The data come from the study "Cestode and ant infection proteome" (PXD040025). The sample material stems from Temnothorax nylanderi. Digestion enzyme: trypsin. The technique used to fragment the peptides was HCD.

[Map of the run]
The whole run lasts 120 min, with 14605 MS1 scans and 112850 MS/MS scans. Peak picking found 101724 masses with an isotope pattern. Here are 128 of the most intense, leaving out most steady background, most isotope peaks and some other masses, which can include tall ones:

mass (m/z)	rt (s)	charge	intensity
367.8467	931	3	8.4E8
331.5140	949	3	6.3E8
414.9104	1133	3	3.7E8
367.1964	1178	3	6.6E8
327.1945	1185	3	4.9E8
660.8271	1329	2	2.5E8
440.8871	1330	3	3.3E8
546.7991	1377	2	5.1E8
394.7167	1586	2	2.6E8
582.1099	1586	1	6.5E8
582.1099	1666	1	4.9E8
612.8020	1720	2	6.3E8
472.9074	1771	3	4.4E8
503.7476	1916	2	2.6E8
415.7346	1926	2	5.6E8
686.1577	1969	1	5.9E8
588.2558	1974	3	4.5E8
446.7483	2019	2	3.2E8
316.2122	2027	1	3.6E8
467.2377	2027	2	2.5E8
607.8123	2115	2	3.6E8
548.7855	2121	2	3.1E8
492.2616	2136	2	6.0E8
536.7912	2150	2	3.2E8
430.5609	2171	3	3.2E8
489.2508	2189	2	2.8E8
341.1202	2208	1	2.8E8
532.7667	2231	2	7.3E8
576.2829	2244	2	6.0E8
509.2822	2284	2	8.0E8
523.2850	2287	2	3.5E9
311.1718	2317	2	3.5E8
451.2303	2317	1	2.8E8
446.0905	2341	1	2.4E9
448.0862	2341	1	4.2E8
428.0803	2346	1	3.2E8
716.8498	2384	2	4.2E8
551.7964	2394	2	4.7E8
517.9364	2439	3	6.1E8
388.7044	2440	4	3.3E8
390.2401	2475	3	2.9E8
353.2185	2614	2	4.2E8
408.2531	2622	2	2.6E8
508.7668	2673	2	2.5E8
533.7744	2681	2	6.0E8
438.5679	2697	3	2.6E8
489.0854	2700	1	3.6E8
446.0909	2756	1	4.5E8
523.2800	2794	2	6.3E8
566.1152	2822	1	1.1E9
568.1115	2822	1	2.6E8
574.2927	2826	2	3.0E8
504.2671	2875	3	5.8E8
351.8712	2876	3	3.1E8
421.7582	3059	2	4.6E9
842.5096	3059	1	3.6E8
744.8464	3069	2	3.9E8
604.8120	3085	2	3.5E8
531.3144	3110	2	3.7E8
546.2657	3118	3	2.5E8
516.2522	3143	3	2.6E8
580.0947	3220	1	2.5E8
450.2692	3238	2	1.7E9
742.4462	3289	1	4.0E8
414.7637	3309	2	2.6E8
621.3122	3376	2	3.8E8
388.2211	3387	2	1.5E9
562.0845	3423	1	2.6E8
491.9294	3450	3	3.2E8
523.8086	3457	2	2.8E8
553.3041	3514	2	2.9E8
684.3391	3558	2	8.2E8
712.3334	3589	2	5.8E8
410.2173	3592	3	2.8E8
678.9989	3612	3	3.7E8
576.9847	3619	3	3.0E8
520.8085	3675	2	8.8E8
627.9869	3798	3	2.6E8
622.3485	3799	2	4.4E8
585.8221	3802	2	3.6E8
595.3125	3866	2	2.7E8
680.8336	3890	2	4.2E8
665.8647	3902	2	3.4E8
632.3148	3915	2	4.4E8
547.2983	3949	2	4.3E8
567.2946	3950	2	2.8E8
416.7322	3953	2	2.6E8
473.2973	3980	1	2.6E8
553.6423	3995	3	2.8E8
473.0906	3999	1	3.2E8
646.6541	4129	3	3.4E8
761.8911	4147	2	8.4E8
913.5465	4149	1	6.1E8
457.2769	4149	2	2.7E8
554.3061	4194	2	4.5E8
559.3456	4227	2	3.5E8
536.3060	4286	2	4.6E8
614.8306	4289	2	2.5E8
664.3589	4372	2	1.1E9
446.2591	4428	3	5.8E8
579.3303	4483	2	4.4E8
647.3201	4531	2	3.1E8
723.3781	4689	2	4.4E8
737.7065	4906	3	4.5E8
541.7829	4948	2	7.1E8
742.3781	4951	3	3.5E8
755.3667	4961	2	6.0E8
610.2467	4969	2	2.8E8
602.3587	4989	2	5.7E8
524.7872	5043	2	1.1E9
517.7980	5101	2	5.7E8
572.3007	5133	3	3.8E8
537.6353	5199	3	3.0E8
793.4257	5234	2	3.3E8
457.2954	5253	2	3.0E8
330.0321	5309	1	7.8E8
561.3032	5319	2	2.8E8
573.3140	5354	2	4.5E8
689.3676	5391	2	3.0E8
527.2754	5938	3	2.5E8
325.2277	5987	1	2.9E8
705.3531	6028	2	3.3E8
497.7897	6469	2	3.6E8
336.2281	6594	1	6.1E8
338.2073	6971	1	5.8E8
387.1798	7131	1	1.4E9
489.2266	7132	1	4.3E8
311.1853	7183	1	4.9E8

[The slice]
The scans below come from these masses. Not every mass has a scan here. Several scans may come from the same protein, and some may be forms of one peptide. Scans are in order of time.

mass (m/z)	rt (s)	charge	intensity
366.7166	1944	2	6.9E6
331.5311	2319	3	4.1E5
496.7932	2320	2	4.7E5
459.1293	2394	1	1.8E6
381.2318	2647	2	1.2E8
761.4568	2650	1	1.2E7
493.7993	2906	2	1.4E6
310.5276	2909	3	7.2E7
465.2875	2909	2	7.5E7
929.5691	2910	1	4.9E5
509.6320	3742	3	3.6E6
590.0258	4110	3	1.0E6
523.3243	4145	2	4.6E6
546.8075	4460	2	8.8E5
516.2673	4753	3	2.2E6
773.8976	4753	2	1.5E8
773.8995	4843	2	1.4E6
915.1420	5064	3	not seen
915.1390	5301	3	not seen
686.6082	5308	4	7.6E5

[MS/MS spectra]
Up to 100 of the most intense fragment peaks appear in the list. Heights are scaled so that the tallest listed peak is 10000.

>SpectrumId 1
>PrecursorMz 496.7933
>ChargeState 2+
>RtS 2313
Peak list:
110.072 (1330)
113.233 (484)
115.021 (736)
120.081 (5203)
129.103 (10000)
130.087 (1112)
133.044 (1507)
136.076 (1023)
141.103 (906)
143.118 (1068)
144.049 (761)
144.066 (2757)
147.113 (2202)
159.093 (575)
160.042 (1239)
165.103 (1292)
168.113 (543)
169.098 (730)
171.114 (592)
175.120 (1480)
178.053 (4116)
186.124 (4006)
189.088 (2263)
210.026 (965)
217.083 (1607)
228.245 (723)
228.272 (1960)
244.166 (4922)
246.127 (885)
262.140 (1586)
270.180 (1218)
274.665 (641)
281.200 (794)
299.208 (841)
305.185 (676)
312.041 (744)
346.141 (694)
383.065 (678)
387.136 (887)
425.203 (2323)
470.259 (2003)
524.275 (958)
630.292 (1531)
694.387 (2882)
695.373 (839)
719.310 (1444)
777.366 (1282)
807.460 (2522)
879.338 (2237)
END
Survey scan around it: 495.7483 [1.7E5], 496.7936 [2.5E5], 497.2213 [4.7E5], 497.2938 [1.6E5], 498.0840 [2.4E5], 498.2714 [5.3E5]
Identified fragments: {"y1": 147.113, "y2": 262.140, "y3": 425.203, "y4": 524.275, "y7": 807.460, "b2": 186.124, "b3": 299.208, "y1-H2O": 129.103, "y1-NH3": 130.087, "b2-H2O": 168.113, "b2-NH3": 169.098, "b3-H2O": 281.200, "internal GIV": 270.180, "Imm-Y": 136.076}
Best hit: GKIGIVYDK (99%)
Source protein: Apolipophorins (DBV15_00558, A0A4S2KSG0, Temnothorax longispinosus)

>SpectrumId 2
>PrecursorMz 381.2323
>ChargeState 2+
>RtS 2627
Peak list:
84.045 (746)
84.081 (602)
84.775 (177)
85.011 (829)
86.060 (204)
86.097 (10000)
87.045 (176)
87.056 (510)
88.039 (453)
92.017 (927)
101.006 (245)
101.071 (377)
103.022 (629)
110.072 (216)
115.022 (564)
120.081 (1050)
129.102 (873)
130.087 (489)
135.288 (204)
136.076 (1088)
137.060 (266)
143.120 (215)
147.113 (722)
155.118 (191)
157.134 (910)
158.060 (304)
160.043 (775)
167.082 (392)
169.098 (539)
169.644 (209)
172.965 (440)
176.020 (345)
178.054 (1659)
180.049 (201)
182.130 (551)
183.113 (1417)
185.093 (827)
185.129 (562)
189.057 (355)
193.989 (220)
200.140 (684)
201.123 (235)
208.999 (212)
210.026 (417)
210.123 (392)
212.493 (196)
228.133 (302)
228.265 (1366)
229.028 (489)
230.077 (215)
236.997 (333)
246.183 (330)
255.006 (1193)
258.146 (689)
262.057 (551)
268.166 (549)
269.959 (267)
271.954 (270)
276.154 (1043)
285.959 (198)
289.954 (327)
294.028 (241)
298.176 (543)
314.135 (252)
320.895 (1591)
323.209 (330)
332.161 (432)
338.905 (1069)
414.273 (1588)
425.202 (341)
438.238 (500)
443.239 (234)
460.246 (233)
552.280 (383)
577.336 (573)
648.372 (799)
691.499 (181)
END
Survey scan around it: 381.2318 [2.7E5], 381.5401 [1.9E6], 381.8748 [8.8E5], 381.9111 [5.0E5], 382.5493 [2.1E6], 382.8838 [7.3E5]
Identified fragments: {"y1": 147.113, "y2": 246.183, "y4": 414.273, "y5": 577.336, "y6": 648.372, "b2": 185.129, "y1-H2O": 129.102, "y1-NH3": 130.087, "a2": 157.134, "internal PAV": 268.166, "internal AYP": 332.161, "Imm-K-NH3": 84.081, "Imm-L/I": 86.097, "Imm-Y": 136.076}
Best hit: IAYPAVK (95%)
Source protein: Apolipophorins (DBV15_00558, A0A4S2KSG0, Temnothorax longispinosus)

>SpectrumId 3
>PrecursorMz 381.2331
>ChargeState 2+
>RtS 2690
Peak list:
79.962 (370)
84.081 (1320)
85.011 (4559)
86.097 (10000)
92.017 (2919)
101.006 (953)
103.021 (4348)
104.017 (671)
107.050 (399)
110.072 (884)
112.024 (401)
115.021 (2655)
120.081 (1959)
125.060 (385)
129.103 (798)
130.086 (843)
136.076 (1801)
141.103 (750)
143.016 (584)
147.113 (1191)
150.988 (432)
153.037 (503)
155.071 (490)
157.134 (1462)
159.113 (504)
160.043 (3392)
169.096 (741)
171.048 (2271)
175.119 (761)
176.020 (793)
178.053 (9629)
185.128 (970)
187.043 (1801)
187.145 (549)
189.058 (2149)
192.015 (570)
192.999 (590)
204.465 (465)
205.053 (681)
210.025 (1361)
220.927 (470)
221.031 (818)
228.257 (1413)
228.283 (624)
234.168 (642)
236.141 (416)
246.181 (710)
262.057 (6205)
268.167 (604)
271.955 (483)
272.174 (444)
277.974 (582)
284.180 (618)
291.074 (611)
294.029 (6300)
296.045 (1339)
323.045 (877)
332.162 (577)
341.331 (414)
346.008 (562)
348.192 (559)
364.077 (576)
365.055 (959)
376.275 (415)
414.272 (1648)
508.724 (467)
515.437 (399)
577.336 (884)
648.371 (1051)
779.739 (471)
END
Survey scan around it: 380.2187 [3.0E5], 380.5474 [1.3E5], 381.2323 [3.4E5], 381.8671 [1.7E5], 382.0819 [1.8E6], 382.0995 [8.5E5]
The same precursor as scan 2. The peaks in common include scan 2's b2, y1, y2, y4, y5 and y6.
Identified fragments: {"y1": 147.113, "y2": 246.181, "y4": 414.272, "y5": 577.336, "y6": 648.371, "b2": 185.128, "b3": 348.192, "y1-H2O": 129.103, "y1-NH3": 130.086, "a2": 157.134, "internal PAV": 268.167, "internal AYP": 332.162, "Imm-K-NH3": 84.081, "Imm-L/I": 86.097, "Imm-Y": 136.076}
Best hit: IAYPAVK (98%)
Source protein: Apolipophorins (DBV15_00558, A0A4S2KSG0, Temnothorax longispinosus)

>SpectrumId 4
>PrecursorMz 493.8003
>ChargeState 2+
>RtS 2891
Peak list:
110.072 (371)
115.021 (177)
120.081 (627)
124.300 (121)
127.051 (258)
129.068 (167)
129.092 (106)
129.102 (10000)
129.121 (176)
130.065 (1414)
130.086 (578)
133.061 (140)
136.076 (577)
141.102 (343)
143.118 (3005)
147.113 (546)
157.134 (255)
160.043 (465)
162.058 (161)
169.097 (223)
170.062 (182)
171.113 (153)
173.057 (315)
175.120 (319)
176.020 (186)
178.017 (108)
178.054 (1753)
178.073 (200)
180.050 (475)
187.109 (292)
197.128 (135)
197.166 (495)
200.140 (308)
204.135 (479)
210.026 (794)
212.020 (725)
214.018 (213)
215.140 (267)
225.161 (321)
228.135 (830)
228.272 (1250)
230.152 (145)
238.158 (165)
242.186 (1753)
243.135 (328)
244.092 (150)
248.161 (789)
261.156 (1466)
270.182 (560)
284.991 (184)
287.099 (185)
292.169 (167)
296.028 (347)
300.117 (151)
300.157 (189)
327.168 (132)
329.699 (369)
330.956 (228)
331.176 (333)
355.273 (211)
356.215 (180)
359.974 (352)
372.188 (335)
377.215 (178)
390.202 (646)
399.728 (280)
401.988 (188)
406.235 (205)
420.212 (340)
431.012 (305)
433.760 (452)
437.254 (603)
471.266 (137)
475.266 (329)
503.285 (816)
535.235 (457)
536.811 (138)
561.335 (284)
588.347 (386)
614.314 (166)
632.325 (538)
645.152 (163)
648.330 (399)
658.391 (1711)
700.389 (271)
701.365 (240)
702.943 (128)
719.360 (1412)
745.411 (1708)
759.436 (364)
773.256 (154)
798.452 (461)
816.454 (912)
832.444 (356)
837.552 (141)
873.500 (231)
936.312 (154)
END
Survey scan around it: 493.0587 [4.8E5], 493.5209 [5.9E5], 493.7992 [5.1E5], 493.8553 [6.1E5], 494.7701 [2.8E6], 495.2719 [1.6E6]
Identified fragments: {"y1": 147.113, "y2": 204.135, "y3": 390.202, "y4": 503.285, "y5": 632.325, "y6": 745.411, "y7": 873.500, "y7^2+": 437.254, "b2": 242.186, "b3": 355.273, "y1-H2O": 129.102, "y1-NH3": 130.086, "y2-NH3": 187.109, "y3-H2O": 372.188, "y4-H2O^2+": 243.135, "y5-H2O": 614.314, "b2-NH3": 225.161}
Best hit: LKLELE(+57.02)GK (75%); something unlisted (25%)
Source protein: Apolipophorins (DBV15_00558, A0A4S2KSG0, Temnothorax longispinosus), if the peptide is right

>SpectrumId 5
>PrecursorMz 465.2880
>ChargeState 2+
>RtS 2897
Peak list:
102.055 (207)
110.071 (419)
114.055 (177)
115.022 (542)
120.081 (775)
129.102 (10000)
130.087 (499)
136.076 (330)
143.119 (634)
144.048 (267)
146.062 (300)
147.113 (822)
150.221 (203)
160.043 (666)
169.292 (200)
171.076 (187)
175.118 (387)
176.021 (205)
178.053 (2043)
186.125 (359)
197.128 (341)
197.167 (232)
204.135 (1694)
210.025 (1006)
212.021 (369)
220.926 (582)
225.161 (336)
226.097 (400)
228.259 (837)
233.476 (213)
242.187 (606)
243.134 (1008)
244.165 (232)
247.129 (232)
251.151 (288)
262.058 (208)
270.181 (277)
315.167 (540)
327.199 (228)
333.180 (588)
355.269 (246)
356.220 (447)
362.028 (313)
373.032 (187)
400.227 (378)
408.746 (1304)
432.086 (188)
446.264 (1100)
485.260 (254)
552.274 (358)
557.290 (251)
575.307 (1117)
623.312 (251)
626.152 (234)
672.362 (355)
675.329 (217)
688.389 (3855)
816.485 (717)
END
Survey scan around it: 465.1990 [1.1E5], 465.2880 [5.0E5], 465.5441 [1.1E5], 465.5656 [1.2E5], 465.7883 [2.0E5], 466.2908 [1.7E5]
Identified fragments: {"y1": 147.113, "y2": 204.135, "y3": 333.180, "y4": 446.264, "y5": 575.307, "y6": 688.389, "y7": 816.485, "y7^2+": 408.746, "b2": 242.187, "b3": 355.269, "y1-H2O": 129.102, "y1-NH3": 130.087, "y2-H2O": 186.125, "y3-H2O": 315.167, "y5-H2O": 557.290, "b2-NH3": 225.161, "internal LEL": 356.220, "internal LELE": 485.260, "Imm-E": 102.055}
Best hit: LKLELEGK (99%)
Source protein: Apolipophorins (DBV15_00558, A0A4S2KSG0, Temnothorax longispinosus)

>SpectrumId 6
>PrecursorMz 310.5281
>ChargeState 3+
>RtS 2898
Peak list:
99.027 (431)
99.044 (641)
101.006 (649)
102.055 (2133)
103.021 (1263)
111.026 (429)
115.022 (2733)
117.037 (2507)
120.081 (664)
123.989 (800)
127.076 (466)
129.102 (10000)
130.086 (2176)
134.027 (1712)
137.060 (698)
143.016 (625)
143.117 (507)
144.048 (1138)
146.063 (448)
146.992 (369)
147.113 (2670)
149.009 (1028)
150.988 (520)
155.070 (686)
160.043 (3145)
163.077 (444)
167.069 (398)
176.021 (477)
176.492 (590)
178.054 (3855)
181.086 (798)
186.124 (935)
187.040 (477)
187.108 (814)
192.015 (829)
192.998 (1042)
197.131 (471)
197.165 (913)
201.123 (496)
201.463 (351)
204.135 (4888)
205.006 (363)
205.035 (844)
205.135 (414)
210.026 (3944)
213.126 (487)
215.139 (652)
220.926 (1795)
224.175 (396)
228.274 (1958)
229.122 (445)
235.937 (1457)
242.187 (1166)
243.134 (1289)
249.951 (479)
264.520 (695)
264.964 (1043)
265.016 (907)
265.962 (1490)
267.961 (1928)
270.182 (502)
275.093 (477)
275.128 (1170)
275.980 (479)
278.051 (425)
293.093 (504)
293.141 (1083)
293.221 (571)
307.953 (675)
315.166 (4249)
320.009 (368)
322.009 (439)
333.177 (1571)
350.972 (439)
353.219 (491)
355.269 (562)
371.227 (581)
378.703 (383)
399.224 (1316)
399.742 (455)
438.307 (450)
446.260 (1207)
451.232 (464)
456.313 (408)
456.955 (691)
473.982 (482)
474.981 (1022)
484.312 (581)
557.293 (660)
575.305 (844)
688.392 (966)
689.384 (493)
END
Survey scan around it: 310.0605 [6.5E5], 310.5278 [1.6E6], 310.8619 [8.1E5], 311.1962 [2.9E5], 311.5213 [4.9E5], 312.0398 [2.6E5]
Same neutral mass as scan 5, at another charge and at about the same time. Recurring here: that scan's b2, b3, y1, y2, y3, y4, y5 and y6.
Identified fragments: {"y1": 147.113, "y2": 204.135, "y3": 333.177, "y4": 446.260, "y5": 575.305, "y6": 688.392, "b2": 242.187, "b3": 355.269, "b4": 484.312, "y1-H2O": 129.102, "y1-NH3": 130.086, "y2-H2O": 186.124, "y2-NH3": 187.108, "y3-H2O": 315.166, "y5-H2O": 557.293, "y7-H2O^2+": 399.742, "b2-H2O": 224.175, "internal KLE-H2O": 353.219, "internal KLE": 371.227, "Imm-E": 102.055, "y2 isotope": 205.135}
Best hit: LKLELEGK (99%)
Source protein: Apolipophorins (DBV15_00558, A0A4S2KSG0, Temnothorax longispinosus)

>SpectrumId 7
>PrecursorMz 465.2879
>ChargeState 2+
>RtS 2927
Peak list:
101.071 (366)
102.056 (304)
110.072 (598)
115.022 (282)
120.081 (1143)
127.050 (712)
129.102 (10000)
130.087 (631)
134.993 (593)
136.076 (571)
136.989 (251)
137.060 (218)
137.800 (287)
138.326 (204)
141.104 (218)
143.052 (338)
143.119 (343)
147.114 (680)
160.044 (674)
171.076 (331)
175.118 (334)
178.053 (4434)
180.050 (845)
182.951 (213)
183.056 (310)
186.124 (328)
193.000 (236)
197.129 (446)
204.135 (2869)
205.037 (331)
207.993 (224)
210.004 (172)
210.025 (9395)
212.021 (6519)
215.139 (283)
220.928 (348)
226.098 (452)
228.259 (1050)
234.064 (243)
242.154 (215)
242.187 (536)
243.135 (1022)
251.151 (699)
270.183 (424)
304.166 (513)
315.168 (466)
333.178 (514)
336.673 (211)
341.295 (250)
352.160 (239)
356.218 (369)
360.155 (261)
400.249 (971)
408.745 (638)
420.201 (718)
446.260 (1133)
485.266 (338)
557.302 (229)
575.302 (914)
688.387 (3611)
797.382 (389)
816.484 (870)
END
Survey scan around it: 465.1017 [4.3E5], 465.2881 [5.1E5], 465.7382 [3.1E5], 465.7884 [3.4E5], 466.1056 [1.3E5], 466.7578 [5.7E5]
The same precursor as scan 5. Recurring here: that scan's y1, y2, y3, y4, y5, y6, y7 and y7^2+.
Identified fragments: {"y1": 147.114, "y2": 204.135, "y3": 333.178, "y4": 446.260, "y5": 575.302, "y6": 688.387, "y7": 816.484, "y7^2+": 408.745, "b2": 242.187, "y1-H2O": 129.102, "y1-NH3": 130.087, "y2-H2O": 186.124, "y3-H2O": 315.168, "internal LEL": 356.218, "Imm-E": 102.056}
Best hit: LKLELEGK (99%)
Source protein: Apolipophorins (DBV15_00558, A0A4S2KSG0, Temnothorax longispinosus)

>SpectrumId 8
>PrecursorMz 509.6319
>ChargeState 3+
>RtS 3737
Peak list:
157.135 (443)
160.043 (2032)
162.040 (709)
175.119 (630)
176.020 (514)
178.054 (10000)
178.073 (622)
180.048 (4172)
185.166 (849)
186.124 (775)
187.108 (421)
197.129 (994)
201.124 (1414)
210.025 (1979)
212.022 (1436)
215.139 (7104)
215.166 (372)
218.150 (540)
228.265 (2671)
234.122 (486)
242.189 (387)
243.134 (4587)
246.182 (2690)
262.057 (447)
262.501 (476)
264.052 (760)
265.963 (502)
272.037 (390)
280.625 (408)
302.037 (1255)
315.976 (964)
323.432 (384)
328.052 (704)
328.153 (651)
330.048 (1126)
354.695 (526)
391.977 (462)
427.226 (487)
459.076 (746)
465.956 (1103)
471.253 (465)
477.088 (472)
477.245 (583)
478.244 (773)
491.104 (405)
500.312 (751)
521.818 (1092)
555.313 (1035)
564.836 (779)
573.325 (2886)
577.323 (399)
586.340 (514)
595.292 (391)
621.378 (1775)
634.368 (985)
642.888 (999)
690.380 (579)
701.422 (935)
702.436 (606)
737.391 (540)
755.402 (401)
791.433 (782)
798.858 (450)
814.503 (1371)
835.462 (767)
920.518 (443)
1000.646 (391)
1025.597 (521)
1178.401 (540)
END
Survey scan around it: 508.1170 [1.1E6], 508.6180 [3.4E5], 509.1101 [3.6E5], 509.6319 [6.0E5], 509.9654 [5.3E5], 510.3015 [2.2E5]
Identified fragments: {"y2": 246.182, "y5": 573.325, "y6": 701.422, "y9^2+": 521.818, "y10^2+": 586.340, "b2": 243.134, "y5-H2O": 555.313, "y9-NH3": 1025.597, "y11-NH3^2+": 634.368, "a2": 215.139, "internal PTE": 328.153}
Best hit: LELEGK(+57.02)VKPTEVK (65%); LELE(+57.02)GKVKPTEVK (5%); something unlisted (30%)
Source protein: Apolipophorins (DBV15_00558, A0A4S2KSG0, Temnothorax longispinosus), if the peptide is right

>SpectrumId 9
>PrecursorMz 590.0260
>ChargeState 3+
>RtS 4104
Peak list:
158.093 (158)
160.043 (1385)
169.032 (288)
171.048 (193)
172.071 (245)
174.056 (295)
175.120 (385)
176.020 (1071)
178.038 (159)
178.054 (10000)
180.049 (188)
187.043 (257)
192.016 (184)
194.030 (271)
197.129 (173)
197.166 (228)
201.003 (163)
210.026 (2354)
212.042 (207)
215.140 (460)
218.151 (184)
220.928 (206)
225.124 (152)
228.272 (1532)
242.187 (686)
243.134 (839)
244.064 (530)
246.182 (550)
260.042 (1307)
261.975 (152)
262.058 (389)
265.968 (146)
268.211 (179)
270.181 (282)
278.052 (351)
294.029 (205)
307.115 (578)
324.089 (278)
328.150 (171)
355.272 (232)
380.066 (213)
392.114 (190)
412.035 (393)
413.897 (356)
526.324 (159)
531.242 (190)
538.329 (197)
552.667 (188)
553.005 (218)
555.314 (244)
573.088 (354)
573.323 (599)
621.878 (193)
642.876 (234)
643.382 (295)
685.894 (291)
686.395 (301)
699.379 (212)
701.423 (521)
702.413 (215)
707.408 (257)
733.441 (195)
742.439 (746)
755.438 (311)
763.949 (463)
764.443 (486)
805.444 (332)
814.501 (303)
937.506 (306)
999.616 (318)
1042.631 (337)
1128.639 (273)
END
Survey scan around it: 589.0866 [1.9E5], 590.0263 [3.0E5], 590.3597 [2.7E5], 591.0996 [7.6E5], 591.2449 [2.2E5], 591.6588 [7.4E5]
Identified fragments: {"y2": 246.182, "y5": 573.323, "y6": 701.423, "y9": 1042.631, "y11^2+": 642.876, "y12^2+": 707.408, "y13^2+": 763.949, "b2": 242.187, "b3": 355.272, "y5-H2O": 555.314, "y13-NH3^2+": 755.438, "y11^2+ isotope": 643.382}
Best hit: LKLELEGK(+57.02)VKPTEVK (35%); something unlisted (65%)
Source protein: Apolipophorins (DBV15_00558, A0A4S2KSG0, Temnothorax longispinosus), if the peptide is right

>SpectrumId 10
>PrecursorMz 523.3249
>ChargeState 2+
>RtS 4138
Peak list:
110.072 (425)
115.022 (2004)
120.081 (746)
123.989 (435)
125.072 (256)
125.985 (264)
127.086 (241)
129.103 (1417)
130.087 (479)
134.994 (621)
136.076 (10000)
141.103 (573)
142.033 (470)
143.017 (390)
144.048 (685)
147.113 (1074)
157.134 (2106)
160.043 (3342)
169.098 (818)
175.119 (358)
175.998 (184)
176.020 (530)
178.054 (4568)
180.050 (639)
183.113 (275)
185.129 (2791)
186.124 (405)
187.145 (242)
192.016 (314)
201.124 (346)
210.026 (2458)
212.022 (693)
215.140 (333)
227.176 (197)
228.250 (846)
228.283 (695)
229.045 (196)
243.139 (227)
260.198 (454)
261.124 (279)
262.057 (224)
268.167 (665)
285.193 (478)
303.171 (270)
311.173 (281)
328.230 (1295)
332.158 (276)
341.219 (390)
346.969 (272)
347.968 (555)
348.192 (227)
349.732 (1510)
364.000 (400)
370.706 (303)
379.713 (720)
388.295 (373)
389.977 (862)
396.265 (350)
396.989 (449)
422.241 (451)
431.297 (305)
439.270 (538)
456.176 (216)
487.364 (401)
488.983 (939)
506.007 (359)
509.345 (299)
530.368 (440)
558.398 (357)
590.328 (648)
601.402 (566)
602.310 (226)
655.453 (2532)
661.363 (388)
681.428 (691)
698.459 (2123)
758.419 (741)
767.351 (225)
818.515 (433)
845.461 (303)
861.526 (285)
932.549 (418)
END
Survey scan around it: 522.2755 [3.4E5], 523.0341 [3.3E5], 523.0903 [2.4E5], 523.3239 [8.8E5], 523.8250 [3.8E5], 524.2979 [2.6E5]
Relative to scan 3, this peptide measures about 284.18 Da heavier. Recurring here: scan 3's b2, b3 and y1. Shifted by that mass: that scan's y2 to 530.368 (y4 here), y4 to 698.459 (y6 here), y5 to 861.526 (y7 here), y6 to 932.549 (y8 here).
Identified fragments: {"y1": 147.113, "y2": 260.198, "y3": 431.297, "y4": 530.368, "y5": 601.402, "y6": 698.459, "y6^2+": 349.732, "y7": 861.526, "y8": 932.549, "b2": 185.129, "b3": 348.192, "y1-H2O": 129.103, "y1-NH3": 130.087, "y6-NH3": 681.428, "y6-NH3^2+": 341.219, "a2": 157.134, "internal PAV": 268.167, "internal PAVK(+43.01)": 439.270, "Imm-Y": 136.076}
Best hit: IAYPAVK(+43.01)LK (90%)
Source protein: Apolipophorins (DBV15_00558, A0A4S2KSG0, Temnothorax longispinosus)

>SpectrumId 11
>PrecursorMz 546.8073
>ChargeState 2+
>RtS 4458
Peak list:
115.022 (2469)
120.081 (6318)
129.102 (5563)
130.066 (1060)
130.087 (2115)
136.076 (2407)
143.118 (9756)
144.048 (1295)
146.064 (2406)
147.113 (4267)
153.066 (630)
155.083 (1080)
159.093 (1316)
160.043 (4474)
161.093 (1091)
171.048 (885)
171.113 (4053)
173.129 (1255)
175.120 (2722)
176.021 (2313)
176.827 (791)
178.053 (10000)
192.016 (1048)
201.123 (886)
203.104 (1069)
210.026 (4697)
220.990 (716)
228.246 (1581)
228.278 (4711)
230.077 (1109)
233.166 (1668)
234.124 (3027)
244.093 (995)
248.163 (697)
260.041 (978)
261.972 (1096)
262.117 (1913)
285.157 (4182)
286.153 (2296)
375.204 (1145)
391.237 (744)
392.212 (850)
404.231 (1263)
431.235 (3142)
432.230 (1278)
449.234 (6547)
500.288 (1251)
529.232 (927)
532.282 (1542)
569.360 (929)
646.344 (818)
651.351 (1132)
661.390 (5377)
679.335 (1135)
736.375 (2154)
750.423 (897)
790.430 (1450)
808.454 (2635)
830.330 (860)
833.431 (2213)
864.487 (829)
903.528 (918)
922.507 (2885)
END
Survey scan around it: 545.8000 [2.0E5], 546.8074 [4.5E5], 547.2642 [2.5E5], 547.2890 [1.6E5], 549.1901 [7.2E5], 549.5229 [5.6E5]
Identified fragments: {"y1": 147.113, "y2": 248.163, "y4": 392.212, "y5": 449.234, "y7": 661.390, "y8": 808.454, "y9": 922.507, "b2": 171.113, "b3": 285.157, "b4": 432.230, "y1-H2O": 129.102, "y1-NH3": 130.087, "a2": 143.118, "a4": 404.231, "internal LNF": 375.204, "Imm-F": 120.081}
Best hit: GLNFIVGGSTK (99%)
Source protein: Apolipophorins (DBV15_00558, A0A4S2KSG0, Temnothorax longispinosus)

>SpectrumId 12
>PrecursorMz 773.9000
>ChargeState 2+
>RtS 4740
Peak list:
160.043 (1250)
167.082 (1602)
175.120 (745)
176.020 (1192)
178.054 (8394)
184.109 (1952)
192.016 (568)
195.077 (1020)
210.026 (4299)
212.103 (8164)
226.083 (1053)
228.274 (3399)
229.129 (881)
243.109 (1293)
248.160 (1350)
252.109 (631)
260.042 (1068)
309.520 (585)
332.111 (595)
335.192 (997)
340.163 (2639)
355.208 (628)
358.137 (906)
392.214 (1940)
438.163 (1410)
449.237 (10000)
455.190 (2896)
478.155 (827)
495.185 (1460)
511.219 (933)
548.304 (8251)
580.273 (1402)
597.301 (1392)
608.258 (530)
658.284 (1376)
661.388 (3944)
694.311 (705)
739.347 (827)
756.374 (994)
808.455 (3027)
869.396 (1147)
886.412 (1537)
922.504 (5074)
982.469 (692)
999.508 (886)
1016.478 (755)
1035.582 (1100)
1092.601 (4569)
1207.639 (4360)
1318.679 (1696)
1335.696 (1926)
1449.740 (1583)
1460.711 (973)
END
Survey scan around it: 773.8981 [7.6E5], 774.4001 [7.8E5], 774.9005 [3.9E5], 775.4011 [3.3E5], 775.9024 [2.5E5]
Against scan 11, the neutral mass is about 454.19 Da heavier. Shared peaks include that scan's y2, y4, y5, y7, y8 and y9. Shifted by that mass: scan 11's b3 to 739.347 (b7 here), b4 to 886.412 (b8 here).
Identified fragments: {"y2": 248.160, "y3": 335.192, "y4": 392.214, "y5": 449.237, "y6": 548.304, "y7": 661.388, "y8": 808.455, "y9": 922.504, "y10": 1035.582, "y11": 1092.601, "y12": 1207.639, "y13": 1335.696, "y14": 1449.740, "b2": 212.103, "b3": 340.163, "b4": 455.190, "b7": 739.347, "b8": 886.412, "b9": 999.508, "y13-NH3": 1318.679, "b2-NH3": 195.077, "b4-NH3": 438.163, "b5-NH3": 495.185, "b9-NH3": 982.469, "a2": 184.109, "internal NQ": 243.109, "internal NQD": 358.137}
Best hit: PNQDGLNFIVGGSTK (99%)
Source protein: Apolipophorins (DBV15_00558, A0A4S2KSG0, Temnothorax longispinosus)

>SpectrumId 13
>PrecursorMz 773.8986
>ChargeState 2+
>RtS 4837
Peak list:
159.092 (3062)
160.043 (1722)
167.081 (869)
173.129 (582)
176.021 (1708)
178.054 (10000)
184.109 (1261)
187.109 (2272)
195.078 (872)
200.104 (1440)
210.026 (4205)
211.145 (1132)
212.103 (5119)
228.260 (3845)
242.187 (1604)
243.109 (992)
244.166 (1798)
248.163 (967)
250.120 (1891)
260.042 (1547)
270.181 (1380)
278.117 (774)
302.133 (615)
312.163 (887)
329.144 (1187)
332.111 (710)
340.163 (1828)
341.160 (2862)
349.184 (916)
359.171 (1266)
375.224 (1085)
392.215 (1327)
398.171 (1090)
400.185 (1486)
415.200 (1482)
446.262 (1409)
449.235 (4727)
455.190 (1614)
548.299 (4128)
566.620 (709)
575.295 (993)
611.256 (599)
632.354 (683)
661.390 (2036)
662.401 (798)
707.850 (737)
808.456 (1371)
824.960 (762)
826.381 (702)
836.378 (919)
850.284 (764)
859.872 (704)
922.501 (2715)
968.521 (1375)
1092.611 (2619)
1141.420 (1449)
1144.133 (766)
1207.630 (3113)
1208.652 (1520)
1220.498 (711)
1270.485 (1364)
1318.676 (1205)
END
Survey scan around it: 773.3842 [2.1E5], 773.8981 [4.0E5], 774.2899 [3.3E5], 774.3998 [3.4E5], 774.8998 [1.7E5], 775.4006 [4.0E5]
The same precursor as scan 12, but 2 min later. Recurring here: that scan's y4, y5, y6, y7, y8, y9, y11 and y12.
Identified fragments: {"y2": 248.163, "y4": 392.215, "y5": 449.235, "y6": 548.299, "y7": 661.390, "y8": 808.456, "y9": 922.501, "y11": 1092.611, "y12": 1207.630, "b2": 212.103, "b3": 340.163, "b4": 455.190, "y13-NH3": 1318.676, "b2-NH3": 195.078, "a2": 184.109, "a3": 312.163, "internal IVG": 270.181, "internal DGLN": 400.185}
Best hit: PNQDGLNFIVGGSTK (99%)
Source protein: Apolipophorins (DBV15_00558, A0A4S2KSG0, Temnothorax longispinosus)

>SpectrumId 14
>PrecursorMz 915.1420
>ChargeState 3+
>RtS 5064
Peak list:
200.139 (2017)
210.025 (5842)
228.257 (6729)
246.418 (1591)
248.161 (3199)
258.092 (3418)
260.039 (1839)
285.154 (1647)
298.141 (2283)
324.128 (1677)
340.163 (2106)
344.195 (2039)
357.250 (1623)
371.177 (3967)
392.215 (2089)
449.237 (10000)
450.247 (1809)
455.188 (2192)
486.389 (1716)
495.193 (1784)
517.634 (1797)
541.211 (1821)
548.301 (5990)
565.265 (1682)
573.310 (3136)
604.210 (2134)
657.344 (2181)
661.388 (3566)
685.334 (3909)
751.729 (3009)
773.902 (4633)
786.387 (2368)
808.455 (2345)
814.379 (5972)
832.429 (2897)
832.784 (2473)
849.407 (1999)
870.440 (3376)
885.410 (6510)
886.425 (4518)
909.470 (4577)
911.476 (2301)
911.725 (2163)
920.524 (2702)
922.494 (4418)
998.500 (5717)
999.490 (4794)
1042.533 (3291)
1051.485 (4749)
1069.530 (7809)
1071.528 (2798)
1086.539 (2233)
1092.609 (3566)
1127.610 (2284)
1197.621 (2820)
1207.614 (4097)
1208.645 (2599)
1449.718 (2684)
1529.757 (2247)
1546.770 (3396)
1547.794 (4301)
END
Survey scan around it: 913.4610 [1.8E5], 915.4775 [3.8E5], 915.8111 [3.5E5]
Compared with scan 12, this peptide measures about 1196.62 Da heavier. Shared peaks include that scan's y5, y6, y7, y8, y9, y11, y12 and y14.
Identified fragments: {"y2": 248.161, "y4": 392.215, "y5": 449.237, "y6": 548.301, "y7": 661.388, "y8": 808.455, "y9": 922.494, "y11": 1092.609, "y12": 1207.614, "y14": 1449.718, "y15": 1546.770, "y15^2+": 773.902, "y23^3+": 832.429, "b5": 685.334, "b6": 814.379, "b7": 885.410, "b8": 998.500, "b9": 1069.530, "b10": 1197.621, "b16^2+": 911.476, "y15-NH3": 1529.757, "b3-H2O": 344.195, "p-NH3^3+": 909.470, "internal AK": 200.139, "internal GLN": 285.154, "internal EH(+57.02)": 324.128, "internal PNQ": 340.163, "internal PNQD": 455.188}
Best hit: FTLEH(+57.02)EAIAKPNQDGLNFIVGGSTK (55%); FTLE(+57.02)HEAIAKPNQDGLNFIVGGSTK (10%); something unlisted (35%)
Source protein: Apolipophorins (DBV15_00558, A0A4S2KSG0, Temnothorax longispinosus), if the peptide is right

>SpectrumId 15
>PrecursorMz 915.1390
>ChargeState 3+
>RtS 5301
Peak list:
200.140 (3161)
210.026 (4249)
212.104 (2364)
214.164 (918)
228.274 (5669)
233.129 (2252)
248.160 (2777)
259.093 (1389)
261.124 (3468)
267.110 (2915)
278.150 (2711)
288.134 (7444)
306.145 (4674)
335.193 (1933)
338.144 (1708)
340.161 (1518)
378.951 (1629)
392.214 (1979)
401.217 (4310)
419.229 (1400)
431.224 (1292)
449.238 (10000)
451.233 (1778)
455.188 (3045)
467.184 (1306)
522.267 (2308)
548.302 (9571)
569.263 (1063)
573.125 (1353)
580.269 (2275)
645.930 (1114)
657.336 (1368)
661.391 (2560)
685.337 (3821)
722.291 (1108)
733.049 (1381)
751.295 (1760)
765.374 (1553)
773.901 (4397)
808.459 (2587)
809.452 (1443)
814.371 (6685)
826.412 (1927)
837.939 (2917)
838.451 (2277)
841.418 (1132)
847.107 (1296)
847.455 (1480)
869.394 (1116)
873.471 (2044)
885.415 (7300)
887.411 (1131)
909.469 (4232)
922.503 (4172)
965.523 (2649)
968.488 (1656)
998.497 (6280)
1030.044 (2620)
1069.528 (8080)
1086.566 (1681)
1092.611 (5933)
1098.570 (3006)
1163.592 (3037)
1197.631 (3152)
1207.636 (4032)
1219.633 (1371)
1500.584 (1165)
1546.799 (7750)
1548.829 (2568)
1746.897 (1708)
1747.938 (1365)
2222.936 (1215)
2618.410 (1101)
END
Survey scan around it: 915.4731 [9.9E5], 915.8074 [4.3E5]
Relative to scan 12, this peptide measures about 1196.61 Da heavier. Shared peaks include scan 12's y4, y5, y6, y7, y8, y9, y11 and y12.
Identified fragments: {"y2": 248.160, "y3": 335.193, "y4": 392.214, "y5": 449.238, "y6": 548.302, "y7": 661.391, "y8": 808.459, "y9": 922.503, "y11": 1092.611, "y12": 1207.636, "y15": 1546.799, "y15^2+": 773.901, "y16^2+": 837.939, "y17^2+": 873.471, "y19^2+": 965.523, "y20^2+": 1030.044, "y23^2+": 1219.633, "y24^3+": 847.107, "b2": 306.145, "b3": 419.229, "b5": 685.337, "b6": 814.371, "b7": 885.415, "b8": 998.497, "b9": 1069.528, "b10": 1197.631, "b14^2+": 826.412, "b17^2+": 968.488, "b19^2+": 1098.570, "y5-H2O": 431.224, "y15-NH3^2+": 765.374, "b2-H2O": 288.134, "b3-H2O": 401.217, "a2": 278.150, "a5": 657.336, "p-NH3^3+": 909.469, "internal AK": 200.140, "internal PN": 212.104, "internal EH": 267.110, "internal PNQ": 340.161, "internal HEAI": 451.233, "internal PNQD": 455.188}
Best hit: (+57.02)-FTLEHEAIAKPNQDGLNFIVGGSTK (70%); something unlisted (30%)
Source protein: Apolipophorins (DBV15_00558, A0A4S2KSG0, Temnothorax longispinosus), if the peptide is right

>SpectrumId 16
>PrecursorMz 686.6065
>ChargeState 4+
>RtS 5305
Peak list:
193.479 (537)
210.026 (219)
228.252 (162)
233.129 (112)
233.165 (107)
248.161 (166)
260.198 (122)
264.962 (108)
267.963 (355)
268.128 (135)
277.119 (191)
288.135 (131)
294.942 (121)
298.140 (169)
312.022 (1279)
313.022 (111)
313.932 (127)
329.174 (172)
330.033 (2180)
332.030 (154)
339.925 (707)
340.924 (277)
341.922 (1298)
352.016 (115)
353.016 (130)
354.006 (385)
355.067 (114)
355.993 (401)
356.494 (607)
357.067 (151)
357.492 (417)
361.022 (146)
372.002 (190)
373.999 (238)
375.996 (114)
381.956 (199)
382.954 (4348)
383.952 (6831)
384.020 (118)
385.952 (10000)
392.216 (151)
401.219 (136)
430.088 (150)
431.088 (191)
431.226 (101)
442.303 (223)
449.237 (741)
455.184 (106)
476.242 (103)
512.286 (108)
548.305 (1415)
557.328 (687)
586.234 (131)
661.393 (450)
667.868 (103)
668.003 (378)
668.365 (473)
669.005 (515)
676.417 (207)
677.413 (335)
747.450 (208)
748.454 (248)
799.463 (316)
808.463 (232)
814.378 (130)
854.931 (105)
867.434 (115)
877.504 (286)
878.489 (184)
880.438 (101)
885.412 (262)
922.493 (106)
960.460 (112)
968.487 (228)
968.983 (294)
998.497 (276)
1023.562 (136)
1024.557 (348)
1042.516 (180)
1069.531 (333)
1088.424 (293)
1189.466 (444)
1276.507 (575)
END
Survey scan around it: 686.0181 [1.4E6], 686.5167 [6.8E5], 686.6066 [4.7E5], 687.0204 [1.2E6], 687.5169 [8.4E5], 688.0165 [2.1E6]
Identified fragments: {"y2": 248.161, "y4": 392.216, "y5": 449.237, "y6": 548.305, "y7": 661.393, "y8": 808.463, "y9": 922.493, "b6": 814.378, "b7": 885.412, "b8": 998.497, "b9": 1069.531, "b15^2+": 854.931, "b17^2+": 968.487, "y5-H2O": 431.226, "b2-H2O": 288.135, "b3-H2O": 401.219, "b17^2+ isotope": 968.983}
Best hit: (+57.02)-FTLEHEAIAKPNQDGLNFIVGGSTK (35%); something unlisted (65%)
Source protein: Apolipophorins (DBV15_00558, A0A4S2KSG0, Temnothorax longispinosus), if the peptide is right

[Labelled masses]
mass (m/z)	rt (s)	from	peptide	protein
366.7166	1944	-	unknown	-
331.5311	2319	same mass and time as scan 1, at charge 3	GKIGIVYDK	Apolipophorins (A0A4S2KSG0)
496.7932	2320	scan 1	GKIGIVYDK	Apolipophorins (A0A4S2KSG0)
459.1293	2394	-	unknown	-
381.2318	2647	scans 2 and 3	IAYPAVK	Apolipophorins (A0A4S2KSG0)
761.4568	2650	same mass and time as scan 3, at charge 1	IAYPAVK	Apolipophorins (A0A4S2KSG0)
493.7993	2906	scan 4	LKLELE(+57.02)GK (uncertain)	Apolipophorins (A0A4S2KSG0), if the peptide is right
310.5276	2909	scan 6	LKLELEGK	Apolipophorins (A0A4S2KSG0)
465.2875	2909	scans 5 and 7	LKLELEGK	Apolipophorins (A0A4S2KSG0)
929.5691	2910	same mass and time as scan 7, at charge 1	LKLELEGK	Apolipophorins (A0A4S2KSG0)
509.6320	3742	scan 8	LELEGK(+57.02)VKPTEVK (uncertain)	Apolipophorins (A0A4S2KSG0), if the peptide is right
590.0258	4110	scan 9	LKLELEGK(+57.02)VKPTEVK (only a guess)	Apolipophorins (A0A4S2KSG0), if the peptide is right
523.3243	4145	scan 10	IAYPAVK(+43.01)LK	Apolipophorins (A0A4S2KSG0)
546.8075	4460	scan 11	GLNFIVGGSTK	Apolipophorins (A0A4S2KSG0)
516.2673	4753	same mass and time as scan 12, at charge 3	PNQDGLNFIVGGSTK	Apolipophorins (A0A4S2KSG0)
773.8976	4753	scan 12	PNQDGLNFIVGGSTK	Apolipophorins (A0A4S2KSG0)
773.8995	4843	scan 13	PNQDGLNFIVGGSTK	Apolipophorins (A0A4S2KSG0)
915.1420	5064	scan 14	FTLEH(+57.02)EAIAKPNQDGLNFIVGGSTK (uncertain)	Apolipophorins (A0A4S2KSG0), if the peptide is right
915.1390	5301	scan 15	(+57.02)-FTLEHEAIAKPNQDGLNFIVGGSTK (uncertain)	Apolipophorins (A0A4S2KSG0), if the peptide is right
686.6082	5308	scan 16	(+57.02)-FTLEHEAIAKPNQDGLNFIVGGSTK (only a guess)	Apolipophorins (A0A4S2KSG0), if the peptide is right

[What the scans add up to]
- Scans 1, 2, 3, 5, 6, 7, 10, 11, 12 and 13: 6 peptides of Apolipophorins (DBV15_00558, A0A4S2KSG0, Temnothorax longispinosus). These scans cover residues 1298-1327 and 1335-1343 of its 3437 residues. Scans 4, 8, 9, 14, 15 and 16 may belong here too.